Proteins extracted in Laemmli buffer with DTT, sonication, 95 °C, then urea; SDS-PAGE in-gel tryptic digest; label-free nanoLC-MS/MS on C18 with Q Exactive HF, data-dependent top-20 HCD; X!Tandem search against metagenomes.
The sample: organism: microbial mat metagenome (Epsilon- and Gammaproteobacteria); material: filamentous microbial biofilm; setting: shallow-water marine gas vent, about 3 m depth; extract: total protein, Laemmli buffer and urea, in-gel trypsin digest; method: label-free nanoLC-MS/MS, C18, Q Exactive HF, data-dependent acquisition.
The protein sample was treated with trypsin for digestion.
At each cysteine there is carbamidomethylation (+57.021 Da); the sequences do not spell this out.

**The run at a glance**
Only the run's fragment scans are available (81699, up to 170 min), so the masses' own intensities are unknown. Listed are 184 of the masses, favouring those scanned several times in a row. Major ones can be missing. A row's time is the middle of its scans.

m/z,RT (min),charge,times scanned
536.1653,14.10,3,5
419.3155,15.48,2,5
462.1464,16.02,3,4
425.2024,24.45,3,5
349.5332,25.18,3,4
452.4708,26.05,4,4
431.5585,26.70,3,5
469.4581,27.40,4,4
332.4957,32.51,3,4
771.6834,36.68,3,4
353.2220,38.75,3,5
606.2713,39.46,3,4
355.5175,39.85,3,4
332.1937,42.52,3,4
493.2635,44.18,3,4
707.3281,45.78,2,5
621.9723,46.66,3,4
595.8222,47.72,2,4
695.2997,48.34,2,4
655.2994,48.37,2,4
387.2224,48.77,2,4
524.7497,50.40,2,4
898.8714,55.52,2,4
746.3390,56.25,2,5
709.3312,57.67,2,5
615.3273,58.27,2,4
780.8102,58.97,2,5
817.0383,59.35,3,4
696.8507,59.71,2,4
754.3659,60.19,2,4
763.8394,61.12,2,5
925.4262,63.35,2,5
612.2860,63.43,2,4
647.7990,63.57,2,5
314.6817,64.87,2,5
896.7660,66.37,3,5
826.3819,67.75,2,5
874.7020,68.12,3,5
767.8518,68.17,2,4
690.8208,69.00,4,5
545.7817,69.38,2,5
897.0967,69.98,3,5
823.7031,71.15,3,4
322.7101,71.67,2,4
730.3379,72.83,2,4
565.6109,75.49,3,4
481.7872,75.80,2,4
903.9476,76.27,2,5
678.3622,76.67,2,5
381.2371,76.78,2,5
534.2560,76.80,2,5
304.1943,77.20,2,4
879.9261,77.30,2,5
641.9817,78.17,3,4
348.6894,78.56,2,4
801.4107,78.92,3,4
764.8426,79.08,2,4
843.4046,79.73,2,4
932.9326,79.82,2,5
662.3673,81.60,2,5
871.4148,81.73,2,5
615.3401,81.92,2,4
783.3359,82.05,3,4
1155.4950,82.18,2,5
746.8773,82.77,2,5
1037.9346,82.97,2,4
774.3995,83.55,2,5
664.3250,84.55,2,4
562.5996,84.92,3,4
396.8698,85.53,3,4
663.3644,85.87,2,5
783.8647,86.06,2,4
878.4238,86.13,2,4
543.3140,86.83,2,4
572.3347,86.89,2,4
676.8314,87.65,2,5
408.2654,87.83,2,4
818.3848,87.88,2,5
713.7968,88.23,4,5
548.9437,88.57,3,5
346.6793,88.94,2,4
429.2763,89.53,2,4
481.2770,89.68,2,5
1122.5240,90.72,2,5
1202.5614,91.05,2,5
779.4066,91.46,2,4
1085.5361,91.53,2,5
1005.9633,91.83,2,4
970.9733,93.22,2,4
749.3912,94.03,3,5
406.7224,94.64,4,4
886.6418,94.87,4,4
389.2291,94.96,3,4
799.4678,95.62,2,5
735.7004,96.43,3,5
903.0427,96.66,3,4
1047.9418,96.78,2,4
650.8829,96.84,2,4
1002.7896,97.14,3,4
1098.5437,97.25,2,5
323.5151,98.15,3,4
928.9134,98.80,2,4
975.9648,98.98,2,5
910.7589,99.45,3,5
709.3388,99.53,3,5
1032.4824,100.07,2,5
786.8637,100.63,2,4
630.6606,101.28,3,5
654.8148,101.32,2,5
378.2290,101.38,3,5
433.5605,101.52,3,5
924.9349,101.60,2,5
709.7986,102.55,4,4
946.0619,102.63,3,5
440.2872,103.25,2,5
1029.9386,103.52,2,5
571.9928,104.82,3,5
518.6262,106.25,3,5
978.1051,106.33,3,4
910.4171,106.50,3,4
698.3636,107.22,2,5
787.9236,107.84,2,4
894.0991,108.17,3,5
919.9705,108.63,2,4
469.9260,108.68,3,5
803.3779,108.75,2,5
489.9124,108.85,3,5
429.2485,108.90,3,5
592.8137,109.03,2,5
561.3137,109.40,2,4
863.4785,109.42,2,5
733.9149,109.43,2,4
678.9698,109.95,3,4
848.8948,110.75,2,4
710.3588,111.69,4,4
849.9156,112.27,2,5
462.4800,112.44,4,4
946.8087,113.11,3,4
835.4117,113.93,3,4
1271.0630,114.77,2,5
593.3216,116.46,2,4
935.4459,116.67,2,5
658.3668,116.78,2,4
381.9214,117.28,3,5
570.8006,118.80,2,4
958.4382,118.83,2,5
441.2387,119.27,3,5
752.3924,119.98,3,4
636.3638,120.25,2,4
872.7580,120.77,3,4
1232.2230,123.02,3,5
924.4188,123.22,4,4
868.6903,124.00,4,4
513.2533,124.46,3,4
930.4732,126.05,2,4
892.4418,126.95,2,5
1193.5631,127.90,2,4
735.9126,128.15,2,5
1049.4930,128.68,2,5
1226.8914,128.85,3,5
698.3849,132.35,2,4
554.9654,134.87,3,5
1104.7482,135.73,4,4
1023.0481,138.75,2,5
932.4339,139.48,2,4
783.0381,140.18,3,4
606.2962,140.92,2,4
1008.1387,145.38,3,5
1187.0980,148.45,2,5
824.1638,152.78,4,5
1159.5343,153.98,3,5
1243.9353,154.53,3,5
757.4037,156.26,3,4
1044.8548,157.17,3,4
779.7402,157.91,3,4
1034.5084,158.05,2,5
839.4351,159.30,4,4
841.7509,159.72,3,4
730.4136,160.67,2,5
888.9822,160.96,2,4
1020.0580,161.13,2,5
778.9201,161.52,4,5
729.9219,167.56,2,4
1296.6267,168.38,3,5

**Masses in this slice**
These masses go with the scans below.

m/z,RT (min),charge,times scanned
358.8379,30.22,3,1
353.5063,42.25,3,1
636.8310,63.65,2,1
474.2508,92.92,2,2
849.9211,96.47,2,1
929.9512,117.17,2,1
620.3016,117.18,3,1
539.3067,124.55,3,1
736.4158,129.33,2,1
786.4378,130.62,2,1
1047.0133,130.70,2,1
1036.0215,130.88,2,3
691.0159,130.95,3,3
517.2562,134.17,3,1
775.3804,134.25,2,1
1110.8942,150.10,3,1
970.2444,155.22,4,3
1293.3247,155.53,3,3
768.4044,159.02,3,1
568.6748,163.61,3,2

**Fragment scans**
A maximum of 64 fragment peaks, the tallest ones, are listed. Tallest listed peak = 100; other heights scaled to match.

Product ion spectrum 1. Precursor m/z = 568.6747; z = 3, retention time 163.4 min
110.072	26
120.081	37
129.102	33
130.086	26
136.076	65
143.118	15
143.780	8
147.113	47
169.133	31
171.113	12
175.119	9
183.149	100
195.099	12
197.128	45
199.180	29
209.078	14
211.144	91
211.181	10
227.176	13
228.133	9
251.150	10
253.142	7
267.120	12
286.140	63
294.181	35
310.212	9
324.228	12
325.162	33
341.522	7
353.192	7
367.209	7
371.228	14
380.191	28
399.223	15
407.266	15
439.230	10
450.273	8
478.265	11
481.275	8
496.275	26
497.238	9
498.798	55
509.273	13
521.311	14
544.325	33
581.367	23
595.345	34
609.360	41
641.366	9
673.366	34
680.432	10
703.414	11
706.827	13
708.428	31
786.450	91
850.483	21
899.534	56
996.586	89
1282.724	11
Identified fragments:
- 183.149: internal-PL-CO
- 211.144: internal-PL
- 786.450: y6
- 996.586: y8
- 286.140: internal-LGD
- 899.534: y7
- 498.798: y8++
- 147.113: y1
- 197.128: b2
- 609.360: internal-PLLGDL
- 120.081: imm F
- 294.181: y2
- 595.345: b6
- 673.366: y5
- 544.325: y4
- 129.102: y1-H2O
- 708.428: b7
- 169.133: a2
- 199.180: internal-LL-CO
- 380.191: internal-LEH
- 130.086: y1-NH3
- 110.072: imm H
- 496.275: internal-PLLGD
- 143.118: internal-LG-CO
- 399.223: internal-LLGD
- 407.266: y3
- 227.176: internal-LL
- 324.228: internal-PLL
- 171.113: internal-LG
- 703.414: internal-PLLEHL
- 251.150: internal-HL
- 680.432: a7
- 310.212: b3
- 641.366: y11++
- 450.273: y7++
Proposed peptides:
  VPLLGDLPLLEHLFK (confidence 99%)

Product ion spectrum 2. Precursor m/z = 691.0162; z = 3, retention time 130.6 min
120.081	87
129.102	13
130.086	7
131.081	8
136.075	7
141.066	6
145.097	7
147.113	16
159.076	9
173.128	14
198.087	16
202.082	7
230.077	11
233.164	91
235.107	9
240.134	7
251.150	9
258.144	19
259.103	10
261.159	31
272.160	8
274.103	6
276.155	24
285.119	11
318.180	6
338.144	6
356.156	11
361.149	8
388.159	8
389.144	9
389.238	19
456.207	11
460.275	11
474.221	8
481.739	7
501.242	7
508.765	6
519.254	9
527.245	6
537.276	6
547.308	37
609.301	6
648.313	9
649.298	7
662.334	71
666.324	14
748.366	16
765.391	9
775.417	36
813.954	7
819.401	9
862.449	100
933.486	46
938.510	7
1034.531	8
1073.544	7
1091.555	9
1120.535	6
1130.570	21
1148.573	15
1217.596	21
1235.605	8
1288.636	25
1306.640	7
Identified fragments:
- 862.449: y8
- 233.164: a2
- 120.081: imm F
- 662.334: y6
- 933.486: y9
- 547.308: y5
- 775.417: y7
- 261.159: b2
- 1288.636: y14-H2O
- 276.155: y2
- 1130.570: y12-H2O
- 1217.596: y13-H2O
- 389.238: y3
- 258.144: y2-H2O
- 748.366: b7-NH3
- 147.113: y1
- 1148.573: y12
- 666.324: b6
- 129.102: y1-H2O
- 460.275: y4
- 259.103: internal-GNS
- 819.401: b8-NH3
- 648.313: b6-H2O
- 159.076: internal-AS
- 765.391: b7
- 235.107: internal-SF
- 519.254: b5
- 1091.555: y11
- 1034.531: y10
- 131.081: internal-AS-CO
- 1235.605: y13
- 272.160: internal-ASL
- 1306.640: y14
- 649.298: b6-NH3
- 501.242: b5-H2O
- 130.086: y1-NH3
- 202.082: internal-NS
- 1073.544: y11-H2O
- 609.301: y13-H2O++
- 508.765: y10-H2O++
- 1120.535: b12-H2O
- 318.180: b3
- 141.066: internal-AS-H2O
- 274.103: internal-DSA
- 537.276: y11-H2O++
Proposed peptides:
  FLGNSFVASGGTASLDSAIEK (confidence 99%)

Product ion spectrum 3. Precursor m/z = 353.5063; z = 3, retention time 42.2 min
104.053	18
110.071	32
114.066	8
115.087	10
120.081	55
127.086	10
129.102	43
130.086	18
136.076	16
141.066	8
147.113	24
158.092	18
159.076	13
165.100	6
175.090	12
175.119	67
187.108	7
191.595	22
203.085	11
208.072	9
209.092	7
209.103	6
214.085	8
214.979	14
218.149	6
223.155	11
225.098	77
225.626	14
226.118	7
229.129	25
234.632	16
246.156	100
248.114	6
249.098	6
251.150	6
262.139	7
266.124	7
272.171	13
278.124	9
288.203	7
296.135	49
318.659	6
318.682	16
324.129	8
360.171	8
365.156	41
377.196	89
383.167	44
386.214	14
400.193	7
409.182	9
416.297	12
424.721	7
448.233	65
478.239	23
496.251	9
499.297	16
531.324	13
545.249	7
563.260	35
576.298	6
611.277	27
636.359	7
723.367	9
Identified fragments:
- 246.156: y2
- 377.196: y3
- 225.098: b2
- 175.119: y1
- 448.233: y4
- 296.135: b3
- 383.167: b4
- 365.156: b4-H2O
- 563.260: y5
- 110.071: imm H
- 611.277: b6
- 229.129: y2-NH3
- 478.239: b5-H2O
- 104.053: imm M
- 158.092: y1-NH3
- 159.076: internal-AS
- 175.090: internal-AM-CO
- 203.085: internal-AM
- 496.251: b5
- 278.124: b3-H2O
- 141.066: internal-AS-H2O
- 360.171: y3-NH3
- 545.249: y5-H2O
- 209.103: internal-HA
Proposed peptides:
  SHASIDAMAR (confidence 99%)

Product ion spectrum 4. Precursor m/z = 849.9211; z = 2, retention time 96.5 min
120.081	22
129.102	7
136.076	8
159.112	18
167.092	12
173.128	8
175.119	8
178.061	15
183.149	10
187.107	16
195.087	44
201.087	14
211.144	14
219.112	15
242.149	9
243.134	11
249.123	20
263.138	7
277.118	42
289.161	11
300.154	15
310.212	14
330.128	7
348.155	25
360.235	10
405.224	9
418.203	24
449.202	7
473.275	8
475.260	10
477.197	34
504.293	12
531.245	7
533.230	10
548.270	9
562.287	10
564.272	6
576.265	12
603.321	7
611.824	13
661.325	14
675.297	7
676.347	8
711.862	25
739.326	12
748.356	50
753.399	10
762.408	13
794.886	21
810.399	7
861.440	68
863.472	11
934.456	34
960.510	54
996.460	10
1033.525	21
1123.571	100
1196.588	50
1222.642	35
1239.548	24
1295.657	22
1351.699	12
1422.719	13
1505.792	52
Identified fragments:
- 1123.571: y10
- 861.440: y8
- 960.510: y9
- 748.356: y7
- 277.118: b2
- 1222.642: y11
- 477.197: b4
- 348.155: b3
- 711.862: y13++
- 418.203: y4
- 120.081: imm F
- 249.123: a2
- 300.154: internal-AEV
- 201.087: internal-EA
- 661.325: y6
- 1422.719: y13
- 611.824: y11++
- 576.265: b5
- 739.326: b6
- 289.161: y3
- 562.287: y10++
- 533.230: y5
- 548.270: a5
- 136.076: imm Y
- 676.347: y12++
- 175.119: y1
- 449.202: a4
- 263.138: internal-VY
- 330.128: internal-EAE
Proposed peptides:
  FEAEVYVLSKDEGGR (confidence 99%)
Apparently also in the isolation window: GHPLVYVGDVVGTGSSR, charge 2, m/z 850.44; its peaks: b2 195.087, b4 405.224, b5 504.293, y6 564.272, y8 762.408, y10 934.456, y11 1033.525, y12 1196.588, y13 1295.657, b14 1351.699, y15 1505.792

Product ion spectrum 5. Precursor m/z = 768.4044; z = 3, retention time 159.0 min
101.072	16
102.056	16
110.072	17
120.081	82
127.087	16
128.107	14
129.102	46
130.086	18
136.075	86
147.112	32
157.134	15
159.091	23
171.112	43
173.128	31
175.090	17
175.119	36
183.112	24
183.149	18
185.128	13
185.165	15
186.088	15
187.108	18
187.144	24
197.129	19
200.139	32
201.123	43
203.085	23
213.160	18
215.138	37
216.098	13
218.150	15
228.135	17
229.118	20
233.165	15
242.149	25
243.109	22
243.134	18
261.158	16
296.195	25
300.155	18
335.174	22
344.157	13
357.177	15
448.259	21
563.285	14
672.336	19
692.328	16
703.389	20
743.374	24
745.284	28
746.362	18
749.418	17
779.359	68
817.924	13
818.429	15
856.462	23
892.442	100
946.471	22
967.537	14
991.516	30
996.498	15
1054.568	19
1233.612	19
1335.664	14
Identified fragments:
- 892.442: y8
- 779.359: y7
- 129.102: y1-H2O
- 147.112: y1
- 991.516: y9
- 743.374: b7
- 856.462: b8
- 203.085: b2
- 335.174: y3
- 243.109: internal-GGQ
- 448.259: y4
- 1233.612: y12
- 672.336: b6
- 300.155: internal-DIA
- 130.086: y1-NH3
- 175.090: a2
- 101.072: imm Q
- 102.056: imm E
- 692.328: y6
- 357.177: internal-LQD
- 563.285: y5
- 344.157: internal-TGGQ
- 216.098: internal-TGG
Proposed peptides:
  AMLQDIAILTGGQVISEDLGMK (confidence 99%)

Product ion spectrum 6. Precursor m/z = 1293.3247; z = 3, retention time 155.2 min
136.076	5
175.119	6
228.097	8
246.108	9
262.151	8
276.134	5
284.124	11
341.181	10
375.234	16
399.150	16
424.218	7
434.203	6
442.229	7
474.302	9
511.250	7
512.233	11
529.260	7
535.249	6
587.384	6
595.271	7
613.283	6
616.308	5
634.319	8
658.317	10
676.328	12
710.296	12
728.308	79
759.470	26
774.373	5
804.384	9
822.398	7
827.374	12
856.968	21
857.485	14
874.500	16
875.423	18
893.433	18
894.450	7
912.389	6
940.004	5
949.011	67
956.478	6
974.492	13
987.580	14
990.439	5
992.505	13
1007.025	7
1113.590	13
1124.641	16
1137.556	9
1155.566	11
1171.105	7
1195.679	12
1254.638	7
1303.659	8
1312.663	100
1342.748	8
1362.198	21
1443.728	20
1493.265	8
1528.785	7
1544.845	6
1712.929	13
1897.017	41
Identified fragments:
- 1312.663: y25++
- 949.011: y18++
- 1897.017: y18
- 759.470: y7
- 856.968: y16++
- 1362.198: y26++
- 1443.728: y27++
- 893.433: b9
- 875.423: b9-H2O
- 1124.641: y10
- 874.500: y8
- 399.150: internal-PADD
- 375.234: y3
- 987.580: y9
- 992.505: b10
- 974.492: b10-H2O
- 1113.590: y21++
- 1712.929: y16
- 1195.679: y11
- 676.328: b7-H2O
- 1155.566: b11
- 284.124: internal-PAD
- 512.233: internal-PADDL
- 341.181: b4-H2O
- 246.108: b3
- 474.302: y4
- 804.384: b8-H2O
- 1137.556: b11-H2O
- 1303.659: y25-H2O++
- 228.097: b3-H2O
- 1342.748: y12
- 262.151: y2
- 1493.265: y28++
- 822.398: b8
- 1171.105: y22++
- 442.229: b5-H2O
- 1528.785: y29++
- 529.260: b6-H2O
- 1254.638: b12
- 175.119: y1
- 1544.845: y14
- 587.384: y5
- 434.203: internal-SFQA
- 613.283: internal-PADDLT
- 940.004: y18-H2O++
- 276.134: internal-FQ
- 136.076: imm Y
Proposed peptides:
  TGSITSFQAVYVPADDLTDPSPATTFAHLDATLVLSR (confidence 99%)

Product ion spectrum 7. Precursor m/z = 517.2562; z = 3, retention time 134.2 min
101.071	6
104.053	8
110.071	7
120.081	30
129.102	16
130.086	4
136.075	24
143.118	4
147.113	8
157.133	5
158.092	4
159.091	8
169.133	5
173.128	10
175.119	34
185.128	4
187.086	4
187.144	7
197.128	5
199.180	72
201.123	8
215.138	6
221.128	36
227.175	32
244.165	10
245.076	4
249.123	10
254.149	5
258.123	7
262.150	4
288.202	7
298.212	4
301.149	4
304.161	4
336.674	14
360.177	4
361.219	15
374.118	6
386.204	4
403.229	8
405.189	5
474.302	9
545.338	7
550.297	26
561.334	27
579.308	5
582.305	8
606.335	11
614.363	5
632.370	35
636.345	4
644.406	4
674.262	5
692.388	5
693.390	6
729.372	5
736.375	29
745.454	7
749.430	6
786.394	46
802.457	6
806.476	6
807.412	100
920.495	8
Identified fragments:
- 632.370: y6
- 175.119: y1
- 561.334: y5
- 361.219: y3
- 474.302: y4
- 104.053: imm M
- 745.454: y7
- 674.262: b6
- 614.363: y6-H2O
- 158.092: y1-NH3
- 262.150: y2
- 301.149: b3
Proposed peptides:
  NSVDEEMIASIVSR (confidence 99%)

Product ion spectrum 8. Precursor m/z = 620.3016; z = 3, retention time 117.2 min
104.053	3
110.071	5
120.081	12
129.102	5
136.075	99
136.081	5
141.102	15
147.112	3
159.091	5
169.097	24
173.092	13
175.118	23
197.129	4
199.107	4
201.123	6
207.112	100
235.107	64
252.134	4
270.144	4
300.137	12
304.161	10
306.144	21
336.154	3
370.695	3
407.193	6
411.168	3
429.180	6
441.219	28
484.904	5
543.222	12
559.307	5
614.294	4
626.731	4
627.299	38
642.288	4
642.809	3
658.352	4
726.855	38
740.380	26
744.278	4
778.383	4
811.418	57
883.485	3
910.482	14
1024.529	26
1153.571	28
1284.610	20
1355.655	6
Identified fragments:
- 207.112: a2
- 136.075: imm Y
- 235.107: b2
- 811.418: y6
- 726.855: y12++
- 627.299: y4
- 1153.571: y9
- 441.219: y3
- 1024.529: y8
- 740.380: y5
- 169.097: internal-PA
- 175.118: y1
- 306.144: b3
- 1284.610: y10
- 141.102: internal-PA-CO
- 910.482: y7
- 173.092: internal-AT
- 543.222: internal-PAMEN
- 300.137: internal-PAM
- 304.161: y2
- 429.180: internal-PAME
- 407.193: b4
- 1355.655: y11
- 159.091: imm W
- 110.071: imm H
- 270.144: internal-ATP
- 199.107: internal-TP
- 252.134: internal-ATP-H2O
- 642.288: internal-PAMENV
- 614.294: precursor-H2O+++
- 642.809: y10++
- 370.695: y5++
- 336.154: internal-YAT
- 104.053: imm M
Proposed peptides:
  AYATPAMENVALWHER (confidence 99%)

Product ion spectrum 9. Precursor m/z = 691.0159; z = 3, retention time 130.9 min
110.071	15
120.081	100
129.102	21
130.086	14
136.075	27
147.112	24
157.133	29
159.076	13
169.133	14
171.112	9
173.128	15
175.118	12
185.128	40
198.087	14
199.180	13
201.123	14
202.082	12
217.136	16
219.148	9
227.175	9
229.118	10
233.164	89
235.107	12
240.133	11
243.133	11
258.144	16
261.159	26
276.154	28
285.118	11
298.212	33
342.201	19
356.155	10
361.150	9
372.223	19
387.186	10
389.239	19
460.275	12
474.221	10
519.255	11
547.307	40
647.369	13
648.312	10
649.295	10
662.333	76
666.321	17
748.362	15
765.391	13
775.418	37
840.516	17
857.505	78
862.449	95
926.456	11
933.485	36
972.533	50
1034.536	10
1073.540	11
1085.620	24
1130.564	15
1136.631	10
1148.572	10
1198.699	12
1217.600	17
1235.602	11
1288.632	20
The same precursor as scan 2 and at about the same time. The peaks in common include that scan's y5, y6, y7, y8, y9, y10, y12 and y13.
Identified fragments:
- 120.081: imm F
- 862.449: y8
- 233.164: a2
- 662.333: y6
- 547.307: y5
- 185.128: internal-AI
- 775.418: y7
- 933.485: y9
- 157.133: internal-AI-CO
- 276.154: y2
- 261.159: b2
- 147.112: y1
- 129.102: y1-H2O
- 1288.632: y14-H2O
- 389.239: y3
- 666.321: b6
- 1217.600: y13-H2O
- 258.144: y2-H2O
- 748.362: b7-NH3
- 1130.564: y12-H2O
- 173.128: internal-SL-CO
- 201.123: internal-SL
- 130.086: y1-NH3
- 765.391: b7
- 159.076: internal-AS
- 460.275: y4
- 202.082: internal-NS
- 235.107: internal-SF
- 243.133: internal-IE
- 519.255: b5
- 1235.602: y13
- 1073.540: y11-H2O
- 1034.536: y10
- 648.312: b6-H2O
- 649.295: b6-NH3
- 229.118: internal-LD
- 1148.572: y12
- 387.186: internal-ASLD
- 171.112: internal-LG
Proposed peptides:
  FLGNSFVASGGTASLDSAIEK (confidence 99%)

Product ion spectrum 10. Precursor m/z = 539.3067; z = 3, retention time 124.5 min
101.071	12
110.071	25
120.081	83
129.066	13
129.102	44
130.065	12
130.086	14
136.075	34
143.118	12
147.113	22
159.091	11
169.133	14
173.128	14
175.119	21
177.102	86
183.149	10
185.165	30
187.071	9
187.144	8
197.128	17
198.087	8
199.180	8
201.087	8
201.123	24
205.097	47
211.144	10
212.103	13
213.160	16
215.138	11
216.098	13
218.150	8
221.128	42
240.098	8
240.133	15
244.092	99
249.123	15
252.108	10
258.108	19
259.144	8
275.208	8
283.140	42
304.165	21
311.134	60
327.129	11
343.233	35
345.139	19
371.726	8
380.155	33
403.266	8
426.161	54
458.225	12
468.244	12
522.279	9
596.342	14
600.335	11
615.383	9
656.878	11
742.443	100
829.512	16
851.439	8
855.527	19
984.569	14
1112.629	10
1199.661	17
Identified fragments: none
Proposed peptides: none found

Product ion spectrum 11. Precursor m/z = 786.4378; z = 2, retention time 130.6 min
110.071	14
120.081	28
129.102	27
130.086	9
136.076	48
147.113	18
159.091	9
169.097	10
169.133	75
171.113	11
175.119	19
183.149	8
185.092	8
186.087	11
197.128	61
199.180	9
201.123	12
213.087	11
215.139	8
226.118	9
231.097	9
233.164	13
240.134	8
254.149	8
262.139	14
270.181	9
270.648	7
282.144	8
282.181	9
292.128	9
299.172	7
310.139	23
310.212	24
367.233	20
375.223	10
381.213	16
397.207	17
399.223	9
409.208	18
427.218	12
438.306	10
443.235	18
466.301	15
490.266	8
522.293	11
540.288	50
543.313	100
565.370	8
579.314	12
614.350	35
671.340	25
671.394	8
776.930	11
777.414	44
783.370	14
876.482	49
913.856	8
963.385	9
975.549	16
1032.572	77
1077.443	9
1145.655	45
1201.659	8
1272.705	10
Identified fragments:
- 543.313: y5
- 1032.572: y10
- 169.133: internal-PV-CO
- 197.128: internal-PV
- 876.482: y8
- 136.076: imm Y
- 1145.655: y11
- 777.414: y7
- 614.350: y6
- 129.102: y1-H2O
- 310.212: internal-PVL
- 310.139: b3-H2O
- 367.233: internal-PVLG
- 147.113: y1
- 409.208: b4-H2O
- 397.207: internal-PAID
- 975.549: y9
- 466.301: internal-PVLGV
- 262.139: y2
- 579.314: b6-H2O
- 427.218: b4
- 171.113: internal-LG
- 522.293: b5-H2O
- 213.087: b2-H2O
- 375.223: y3
- 169.097: internal-AP
- 231.097: b2
- 399.223: a4
- 270.181: internal-VLG
- 130.086: y1-NH3
- 282.181: internal-PAI
- 240.134: internal-APA
- 671.394: y13++
- 565.370: internal-PVLGVV
Proposed peptides:
  ETPVLGVVYAPAIDK (confidence 99%)

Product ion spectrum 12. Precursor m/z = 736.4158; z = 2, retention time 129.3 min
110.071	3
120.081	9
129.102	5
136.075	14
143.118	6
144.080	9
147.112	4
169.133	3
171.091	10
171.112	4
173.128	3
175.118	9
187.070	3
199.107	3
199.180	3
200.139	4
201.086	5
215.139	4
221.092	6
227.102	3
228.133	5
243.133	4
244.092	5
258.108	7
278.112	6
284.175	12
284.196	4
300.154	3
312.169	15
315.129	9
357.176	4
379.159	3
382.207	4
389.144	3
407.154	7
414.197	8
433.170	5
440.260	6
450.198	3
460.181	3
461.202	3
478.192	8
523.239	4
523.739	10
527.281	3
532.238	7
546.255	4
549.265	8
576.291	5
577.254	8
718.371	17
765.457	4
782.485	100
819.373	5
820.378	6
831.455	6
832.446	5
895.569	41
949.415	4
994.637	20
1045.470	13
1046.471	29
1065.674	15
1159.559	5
Identified fragments:
- 782.485: y7
- 895.569: y8
- 994.637: y9
- 1065.674: y10
- 136.075: imm Y
- 175.118: y1
- 315.129: internal-GGEA
- 577.254: b6
- 478.192: b5
- 549.265: a6
- 258.108: internal-GEA
- 407.154: b4
- 221.092: b2
- 278.112: b3
- 244.092: internal-GGE
- 228.133: internal-NI
- 201.086: internal-EA
- 357.176: internal-GEAV
- 382.207: internal-IPGN
- 200.139: internal-NI-CO
- 765.457: y7-NH3
- 379.159: a4
- 450.198: a5
- 187.070: internal-GE
- 300.154: internal-EAV
- 460.181: b5-H2O
- 389.144: b4-H2O
Proposed peptides:
  YGGEAVIPGNIIIR (confidence 99%)
Apparently also in the isolation window: GILENIIPSSTGAAK, charge 2, m/z 735.91; its peaks: y1 147.112, b2 171.112, b3 284.196, b5 527.281, y8 718.371, y9 831.455

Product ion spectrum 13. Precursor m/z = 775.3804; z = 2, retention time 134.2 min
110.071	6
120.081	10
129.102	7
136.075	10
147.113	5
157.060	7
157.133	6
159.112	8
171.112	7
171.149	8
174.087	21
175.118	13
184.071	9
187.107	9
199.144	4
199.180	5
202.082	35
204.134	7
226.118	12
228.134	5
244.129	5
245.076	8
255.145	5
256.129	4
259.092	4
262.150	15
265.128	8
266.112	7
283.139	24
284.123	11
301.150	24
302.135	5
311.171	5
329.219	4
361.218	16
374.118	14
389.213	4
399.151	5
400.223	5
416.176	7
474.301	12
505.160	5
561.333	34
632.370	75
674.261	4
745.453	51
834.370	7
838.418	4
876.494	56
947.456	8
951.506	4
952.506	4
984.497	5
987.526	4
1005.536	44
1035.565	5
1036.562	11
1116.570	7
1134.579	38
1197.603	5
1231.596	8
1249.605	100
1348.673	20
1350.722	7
The same neutral mass as scan 7, in a different charge state and at about the same time. The peaks in common include that scan's b6, y1, y2, y3, y4, y5, y6 and y7.
Identified fragments:
- 1249.605: y11
- 632.370: y6
- 876.494: y8
- 745.453: y7
- 1005.536: y9
- 1134.579: y10
- 202.082: b2
- 561.333: y5
- 283.139: b3-H2O
- 301.150: b3
- 174.087: a2
- 1348.673: y12
- 361.218: y3
- 262.150: y2
- 374.118: internal-DEE
- 175.118: y1
- 474.301: y4
- 284.123: b3-NH3
- 187.107: internal-SV
- 184.071: b2-H2O
- 1231.596: y11-H2O
- 159.112: internal-SV-CO
- 245.076: internal-DE
- 1116.570: y10-H2O
- 416.176: b4
- 302.135: internal-SVD
- 399.151: b4-NH3
- 505.160: internal-DEEM
- 259.092: internal-EE
- 674.261: b6
- 987.526: y9-H2O
Proposed peptides:
  NSVDEEMIASIVSR (confidence 99%)

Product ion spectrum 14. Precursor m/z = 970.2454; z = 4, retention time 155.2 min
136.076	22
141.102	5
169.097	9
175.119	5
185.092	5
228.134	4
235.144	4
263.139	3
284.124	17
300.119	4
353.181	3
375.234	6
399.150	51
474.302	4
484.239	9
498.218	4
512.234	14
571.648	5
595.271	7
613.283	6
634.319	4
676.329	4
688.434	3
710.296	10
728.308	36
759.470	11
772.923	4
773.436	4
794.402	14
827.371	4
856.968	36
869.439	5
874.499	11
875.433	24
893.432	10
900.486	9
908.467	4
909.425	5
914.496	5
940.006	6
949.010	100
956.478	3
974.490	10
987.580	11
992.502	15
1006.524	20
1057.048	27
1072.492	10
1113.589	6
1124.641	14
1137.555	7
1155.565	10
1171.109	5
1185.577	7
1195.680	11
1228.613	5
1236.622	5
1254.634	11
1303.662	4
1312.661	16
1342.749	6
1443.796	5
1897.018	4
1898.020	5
The same neutral mass as scan 6, in a different charge state and at about the same time. The peaks in common include scan 6's y11, y12, y16++, y18, y18++, y21++, y22++ and y25++.
Identified fragments:
- 949.010: y18++
- 399.150: internal-PADD
- 856.968: y16++
- 1057.048: y20++
- 136.076: imm Y
- 1006.524: y19++
- 284.124: internal-PAD
- 1312.661: y25++
- 992.502: b10
- 1124.641: y10
- 512.234: internal-PADDL
- 1195.680: y11
- 987.580: y9
- 759.470: y7
- 874.499: y8
- 1254.634: b12
- 893.432: b9
- 1155.565: b11
- 974.490: b10-H2O
- 169.097: internal-PA
- 900.486: y17++
- 1137.555: b11-H2O
- 1342.749: y12
- 940.006: y18-H2O++
- 613.283: internal-PADDLT
- 1113.589: y21++
- 375.234: y3
- 1898.020: y18 iso1
- 141.102: internal-PA-CO
- 1443.796: y13
- 571.648: y16+++
- 185.092: internal-PS
- 1236.622: b12-H2O
- 1171.109: y22++
- 175.119: y1
- 1228.613: y23++
- 772.923: y14++
- 235.144: internal-VY-CO
- 1897.018: y18
- 474.302: y4
- 300.119: internal-DPS
- 1303.662: y25-H2O++
- 908.467: y26+++
- 676.329: b7-H2O
- 688.434: y6
- 263.139: internal-VY
- 353.181: internal-PSPA
Proposed peptides:
  TGSITSFQAVYVPADDLTDPSPATTFAHLDATLVLSR (confidence 99%)

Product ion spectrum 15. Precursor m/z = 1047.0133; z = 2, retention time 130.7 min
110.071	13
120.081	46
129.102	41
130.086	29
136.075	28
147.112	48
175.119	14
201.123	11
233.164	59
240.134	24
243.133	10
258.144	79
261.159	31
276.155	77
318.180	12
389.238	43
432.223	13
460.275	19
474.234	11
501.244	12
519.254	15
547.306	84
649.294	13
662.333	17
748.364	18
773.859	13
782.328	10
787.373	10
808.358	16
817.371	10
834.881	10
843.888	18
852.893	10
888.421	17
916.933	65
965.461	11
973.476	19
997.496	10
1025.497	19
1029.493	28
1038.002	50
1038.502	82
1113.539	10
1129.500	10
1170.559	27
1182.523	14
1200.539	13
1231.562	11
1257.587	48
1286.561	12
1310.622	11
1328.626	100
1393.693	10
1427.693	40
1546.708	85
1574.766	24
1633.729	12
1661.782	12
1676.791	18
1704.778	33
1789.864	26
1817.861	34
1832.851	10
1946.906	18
Identified fragments: none
Proposed peptides: unidentified

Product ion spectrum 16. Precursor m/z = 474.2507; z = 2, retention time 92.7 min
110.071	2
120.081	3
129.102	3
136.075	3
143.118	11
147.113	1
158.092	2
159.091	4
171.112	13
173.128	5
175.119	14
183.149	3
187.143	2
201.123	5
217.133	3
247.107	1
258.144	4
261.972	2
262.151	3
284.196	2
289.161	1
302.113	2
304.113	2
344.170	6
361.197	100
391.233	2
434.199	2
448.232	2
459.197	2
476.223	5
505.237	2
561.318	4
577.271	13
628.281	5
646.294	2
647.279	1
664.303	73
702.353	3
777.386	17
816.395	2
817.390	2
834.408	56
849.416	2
Identified fragments:
- 361.197: y2
- 664.303: y5
- 834.408: y7
- 777.386: y6
- 175.119: y1
- 577.271: y4
- 171.112: b2
- 143.118: a2
- 344.170: y2-NH3
- 173.128: internal-IS-CO
- 476.223: y3
- 201.123: internal-IS
- 258.144: internal-GIS
- 159.091: imm W
- 646.294: y5-H2O
- 816.395: y7-H2O
- 158.092: y1-NH3
- 304.113: internal-STD
- 284.196: b3
- 459.197: y3-NH3
- 302.113: internal-DW
- 647.279: y5-NH3
Proposed peptides:
  LGISTDWR (confidence 99%)

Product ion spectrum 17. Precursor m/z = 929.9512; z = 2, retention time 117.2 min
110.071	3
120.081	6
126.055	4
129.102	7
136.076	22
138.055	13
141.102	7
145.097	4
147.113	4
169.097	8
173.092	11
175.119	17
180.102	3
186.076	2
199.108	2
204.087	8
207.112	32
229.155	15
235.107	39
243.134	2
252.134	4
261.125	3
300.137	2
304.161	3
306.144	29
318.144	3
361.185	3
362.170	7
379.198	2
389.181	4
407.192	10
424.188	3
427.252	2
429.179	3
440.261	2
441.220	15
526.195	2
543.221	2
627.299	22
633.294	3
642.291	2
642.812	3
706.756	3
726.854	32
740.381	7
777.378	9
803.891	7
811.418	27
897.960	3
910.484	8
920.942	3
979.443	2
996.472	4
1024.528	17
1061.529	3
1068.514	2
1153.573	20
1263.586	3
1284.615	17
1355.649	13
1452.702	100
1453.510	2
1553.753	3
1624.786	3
Same neutral mass as scan 8, in a different charge state and at about the same time. Shared peaks include scan 8's y6, y7, y8, y9, y10, y10++, y11 and y12++.
Identified fragments:
- 1452.702: y12
- 235.107: b2
- 207.112: a2
- 726.854: y12++
- 306.144: b3
- 811.418: y6
- 136.076: imm Y
- 627.299: y4
- 1153.573: y9
- 1024.528: y8
- 1284.615: y10
- 175.119: y1
- 441.220: y3
- 1355.649: y11
- 173.092: internal-AT
- 407.192: b4
- 777.378: y13++
- 169.097: internal-PA
- 910.484: y7
- 740.381: y5
- 141.102: internal-PA-CO
- 803.891: y14-H2O++
- 389.181: b4-H2O
- 145.097: internal-AT-CO
- 304.161: y2
- 110.071: imm H
- 1553.753: y13
- 920.942: precursor-H2O++
- 1624.786: y14
- 429.179: internal-PAME
- 424.188: y3-NH3
- 642.812: y10++
- 379.198: a4
- 543.221: internal-PAMEN
- 300.137: internal-PAM
- 642.291: internal-PAMENV
- 199.108: internal-TP
Proposed peptides:
  AYATPAMENVALWHER (confidence 99%)

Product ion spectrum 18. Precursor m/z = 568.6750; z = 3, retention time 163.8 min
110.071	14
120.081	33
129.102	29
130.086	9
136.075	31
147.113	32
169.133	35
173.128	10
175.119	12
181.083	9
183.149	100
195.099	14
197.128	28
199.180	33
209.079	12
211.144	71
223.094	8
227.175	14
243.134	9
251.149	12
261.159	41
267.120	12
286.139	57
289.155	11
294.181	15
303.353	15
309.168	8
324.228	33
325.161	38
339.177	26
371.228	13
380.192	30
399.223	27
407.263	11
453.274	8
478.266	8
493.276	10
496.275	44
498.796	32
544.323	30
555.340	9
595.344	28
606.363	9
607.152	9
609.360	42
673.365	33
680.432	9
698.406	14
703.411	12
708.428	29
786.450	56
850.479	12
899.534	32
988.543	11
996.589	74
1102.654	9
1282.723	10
Same precursor as scan 1 and at about the same time. Recurring here: that scan's y2, y3, y4, y5, y6, y7, y8 and y8++.
Identified fragments:
- 996.589: y8
- 286.139: internal-LGD
- 786.450: y6
- 496.275: internal-PLLGD
- 609.360: internal-PLLGDL
- 169.133: a2
- 120.081: imm F
- 324.228: internal-PLL
- 673.365: y5
- 147.113: y1
- 899.534: y7
- 498.796: y8++
- 544.323: y4
- 380.192: internal-LEH
- 129.102: y1-H2O
- 708.428: b7
- 595.344: b6
- 197.128: b2
- 399.223: internal-LLGD
- 294.181: y2
- 110.071: imm H
- 703.411: internal-PLLEHL
- 407.263: y3
- 493.276: internal-LLEH
- 130.086: y1-NH3
- 680.432: a7
- 555.340: y9++
- 453.274: internal-PLLE
Proposed peptides:
  VPLLGDLPLLEHLFK (confidence 99%)

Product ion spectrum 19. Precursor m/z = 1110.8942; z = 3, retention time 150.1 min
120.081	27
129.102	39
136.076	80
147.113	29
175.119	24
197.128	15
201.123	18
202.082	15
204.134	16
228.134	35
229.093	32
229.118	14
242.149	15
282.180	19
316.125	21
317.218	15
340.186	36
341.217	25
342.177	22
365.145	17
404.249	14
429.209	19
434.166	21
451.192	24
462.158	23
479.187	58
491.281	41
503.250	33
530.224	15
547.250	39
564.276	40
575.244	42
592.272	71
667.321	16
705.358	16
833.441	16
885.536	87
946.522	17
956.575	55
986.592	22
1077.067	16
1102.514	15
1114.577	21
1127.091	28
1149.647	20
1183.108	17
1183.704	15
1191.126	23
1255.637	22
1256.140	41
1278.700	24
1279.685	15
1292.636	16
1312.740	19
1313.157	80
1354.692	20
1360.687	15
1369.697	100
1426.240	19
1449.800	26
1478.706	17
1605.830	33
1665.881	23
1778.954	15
Identified fragments:
- 885.536: y9
- 136.076: imm Y
- 592.272: b5
- 479.187: b4
- 956.575: y10
- 575.244: b5-NH3
- 1256.140: y23++
- 491.281: y5
- 564.276: a5
- 129.102: y1-H2O
- 147.113: y1
- 341.217: internal-NIL
- 451.192: a4
- 462.158: b4-NH3
- 342.177: internal-NNI
- 316.125: internal-SNN
- 282.180: internal-IAP
- 429.209: internal-SNNI
- 1183.108: y22-NH3++
- 365.145: b3
- 1077.067: y20++
- 705.358: b6
- 317.218: y3
- 404.249: y4
Proposed peptides:
  YSNNILDEQTMEILSE(me)HE(me)SIAPALISSAVK (confidence 10%)
  YSNNILDEQTME(me)ILSE(me)HESIAPALISSAVK (confidence 10%)
  YSNNILDEQTME(me)ILSEHE(me)SIAPALISSAVK (confidence 10%)
Same sequence; the site is what is uncertain.

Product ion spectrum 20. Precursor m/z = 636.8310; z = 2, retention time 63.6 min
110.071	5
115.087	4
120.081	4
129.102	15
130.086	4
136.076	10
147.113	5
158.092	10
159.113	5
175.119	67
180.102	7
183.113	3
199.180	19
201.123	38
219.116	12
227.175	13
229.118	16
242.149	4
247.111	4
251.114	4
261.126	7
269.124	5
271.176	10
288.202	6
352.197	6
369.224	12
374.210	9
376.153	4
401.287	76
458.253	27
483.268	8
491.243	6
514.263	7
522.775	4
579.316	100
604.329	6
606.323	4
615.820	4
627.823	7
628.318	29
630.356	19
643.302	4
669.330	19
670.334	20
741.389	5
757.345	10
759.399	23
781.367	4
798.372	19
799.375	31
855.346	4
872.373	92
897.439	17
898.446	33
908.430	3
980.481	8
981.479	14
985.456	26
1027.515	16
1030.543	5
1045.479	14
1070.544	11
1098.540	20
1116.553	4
Identified fragments:
- 579.316: y10++
- 872.373: b8
- 401.287: y3
- 175.119: y1
- 201.123: a2
- 628.318: precursor-NH3++
- 458.253: y8++
- 985.456: b9
- 759.399: y7
- 1098.540: b10
- 630.356: y6
- 199.180: internal-IL-CO
- 229.118: b2
- 1027.515: y9-NH3
- 227.175: internal-IL
- 1070.544: a10
- 757.345: b7
- 271.176: y2-NH3
- 158.092: y1-NH3
- 627.823: precursor-H2O++
- 514.263: b4
- 288.202: y2
- 741.389: y7-H2O
- 643.302: b5
- 522.775: y9++
- 855.346: b8-NH3
Proposed peptides:
  DLEREGGDILR (confidence 99%)

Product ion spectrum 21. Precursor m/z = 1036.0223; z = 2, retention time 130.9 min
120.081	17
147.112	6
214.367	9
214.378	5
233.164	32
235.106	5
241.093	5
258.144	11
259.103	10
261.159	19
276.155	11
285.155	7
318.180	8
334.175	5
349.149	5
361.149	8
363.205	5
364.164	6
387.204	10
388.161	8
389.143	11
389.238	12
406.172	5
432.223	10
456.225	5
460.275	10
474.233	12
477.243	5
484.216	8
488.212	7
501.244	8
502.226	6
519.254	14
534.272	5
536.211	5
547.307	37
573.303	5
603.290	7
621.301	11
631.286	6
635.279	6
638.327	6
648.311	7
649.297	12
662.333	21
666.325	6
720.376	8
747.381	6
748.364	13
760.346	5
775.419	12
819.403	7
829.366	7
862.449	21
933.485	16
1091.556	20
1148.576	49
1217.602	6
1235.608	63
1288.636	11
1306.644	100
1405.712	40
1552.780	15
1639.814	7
The same neutral mass as scan 2, in a different charge state and at about the same time. Recurring here: scan 2's y6, y7, y8, y9, y11, y12, y13 and y14.
Identified fragments:
- 1306.644: y14
- 1235.608: y13
- 1148.576: y12
- 1405.712: y15
- 547.307: y5
- 233.164: a2
- 662.333: y6
- 862.449: y8
- 1091.556: y11
- 261.159: b2
- 120.081: imm F
- 933.485: y9
- 1552.780: y16
- 519.254: b5
- 748.364: b7-NH3
- 389.238: y3
- 649.297: b6-NH3
- 775.419: y7
- 276.155: y2
- 258.144: y2-H2O
- 1288.636: y14-H2O
- 460.275: y4
- 432.223: b4
- 259.103: internal-GNS
- 501.244: b5-H2O
- 318.180: b3
- 1639.814: y17
- 648.311: b6-H2O
- 819.403: b8-NH3
- 285.155: internal-LGN
- 502.226: b5-NH3
- 147.112: y1
- 638.327: a6
- 666.325: b6
- 1217.602: y13-H2O
- 747.381: b7-H2O
- 334.175: internal-SFV
- 235.106: internal-SF
- 349.149: internal-NSF
- 406.172: internal-GNSF
- 241.093: internal-GNS-H2O
Proposed peptides:
  FLGNSFVASGGTASLDSAIEK (confidence 99%)

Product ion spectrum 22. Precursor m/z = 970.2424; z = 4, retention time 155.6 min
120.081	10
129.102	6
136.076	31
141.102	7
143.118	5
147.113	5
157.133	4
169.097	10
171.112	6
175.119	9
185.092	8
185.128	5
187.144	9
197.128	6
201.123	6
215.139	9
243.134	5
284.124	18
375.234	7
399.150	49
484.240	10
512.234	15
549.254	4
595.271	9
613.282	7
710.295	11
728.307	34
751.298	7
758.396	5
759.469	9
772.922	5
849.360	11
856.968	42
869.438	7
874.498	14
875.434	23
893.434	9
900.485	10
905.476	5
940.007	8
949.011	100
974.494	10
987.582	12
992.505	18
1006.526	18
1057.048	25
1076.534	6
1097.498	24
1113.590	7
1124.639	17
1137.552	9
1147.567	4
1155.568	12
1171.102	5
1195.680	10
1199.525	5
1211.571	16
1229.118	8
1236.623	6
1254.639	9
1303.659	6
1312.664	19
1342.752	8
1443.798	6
The same neutral mass as scan 6, in a different charge state and at about the same time. The peaks in common include that scan's y10, y11, y12, y16++, y18++, y21++, y22++ and y25++.
Identified fragments:
- 949.011: y18++
- 399.150: internal-PADD
- 856.968: y16++
- 136.076: imm Y
- 1057.048: y20++
- 1312.664: y25++
- 1006.526: y19++
- 992.505: b10
- 284.124: internal-PAD
- 1124.639: y10
- 512.234: internal-PADDL
- 874.498: y8
- 1155.568: b11
- 987.582: y9
- 974.494: b10-H2O
- 900.485: y17++
- 120.081: imm F
- 1195.680: y11
- 169.097: internal-PA
- 893.434: b9
- 1254.639: b12
- 759.469: y7
- 187.144: internal-IT-CO
- 215.139: internal-IT
- 175.119: y1
- 1137.552: b11-H2O
- 1342.752: y12
- 185.092: internal-PS
- 940.007: y18-H2O++
- 1113.590: y21++
- 141.102: internal-PA-CO
- 375.234: y3
- 613.282: internal-PADDLT
- 1443.798: y13
- 201.123: internal-SI
- 1303.659: y25-H2O++
- 1236.623: b12-H2O
- 197.128: internal-VP
- 171.112: internal-AV
- 772.922: y14++
- 1171.102: y22++
- 143.118: internal-AV-CO
Proposed peptides:
  TGSITSFQAVYVPADDLTDPSPATTFAHLDATLVLSR (confidence 99%)

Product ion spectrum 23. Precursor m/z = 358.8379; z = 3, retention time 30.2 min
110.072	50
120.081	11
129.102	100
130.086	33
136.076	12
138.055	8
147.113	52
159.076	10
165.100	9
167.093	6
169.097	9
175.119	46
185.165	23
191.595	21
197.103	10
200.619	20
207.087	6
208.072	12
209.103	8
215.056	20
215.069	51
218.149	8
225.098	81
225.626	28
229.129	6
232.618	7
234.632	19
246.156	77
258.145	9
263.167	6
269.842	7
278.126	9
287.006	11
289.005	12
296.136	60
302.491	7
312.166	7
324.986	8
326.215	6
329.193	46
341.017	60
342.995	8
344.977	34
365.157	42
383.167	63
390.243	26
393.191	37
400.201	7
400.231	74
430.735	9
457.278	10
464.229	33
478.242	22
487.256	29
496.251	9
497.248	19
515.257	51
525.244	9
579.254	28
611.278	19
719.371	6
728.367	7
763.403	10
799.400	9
Relative to scan 3, the neutral mass is about 15.99 Da heavier. Shared peaks include scan 3's b2, b3, b4, b5, b6, y1 and y2. Shifted by that mass: scan 3's y3 to 393.191, y4 to 464.229, y5 to 579.254.
Identified fragments:
- 225.098: b2
- 246.156: y2
- 400.231: y4-CH4SO
- 383.167: b4
- 296.136: b3
- 515.257: y5-CH4SO
- 110.072: imm H
- 175.119: y1
- 329.193: y3-CH4SO
- 365.157: b4-H2O
- 393.191: y3
- 464.229: y4
- 579.254: y5
- 478.242: b5-H2O
- 200.619: y4-CH4SO++
- 611.278: b6
- 278.126: b3-H2O
- 496.251: b5
- 232.618: y4++
- 229.129: y2-NH3
- 207.087: b2-H2O
Proposed peptides:
  SHASIDAM(ox)AR (confidence 99%)

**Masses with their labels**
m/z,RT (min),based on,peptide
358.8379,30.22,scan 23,SHASIDAM(ox)AR
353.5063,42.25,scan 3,SHASIDAMAR
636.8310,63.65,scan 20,DLEREGGDILR
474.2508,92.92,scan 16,LGISTDWR
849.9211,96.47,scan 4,FEAEVYVLSKDEGGR
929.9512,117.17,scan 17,AYATPAMENVALWHER
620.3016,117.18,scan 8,AYATPAMENVALWHER
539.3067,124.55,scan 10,unlabelled
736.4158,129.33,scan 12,YGGEAVIPGNIIIR
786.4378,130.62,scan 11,ETPVLGVVYAPAIDK
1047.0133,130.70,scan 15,unlabelled
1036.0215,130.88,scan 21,FLGNSFVASGGTASLDSAIEK
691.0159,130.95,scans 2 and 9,FLGNSFVASGGTASLDSAIEK
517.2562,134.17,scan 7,NSVDEEMIASIVSR
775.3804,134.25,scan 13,NSVDEEMIASIVSR
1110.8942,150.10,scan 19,YSNNILDEQTMEILSE(me)HE(me)SIAPALISSAVK (only a guess)
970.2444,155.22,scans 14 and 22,TGSITSFQAVYVPADDLTDPSPATTFAHLDATLVLSR
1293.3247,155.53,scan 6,TGSITSFQAVYVPADDLTDPSPATTFAHLDATLVLSR
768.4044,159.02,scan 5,AMLQDIAILTGGQVISEDLGMK
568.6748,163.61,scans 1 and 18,VPLLGDLPLLEHLFK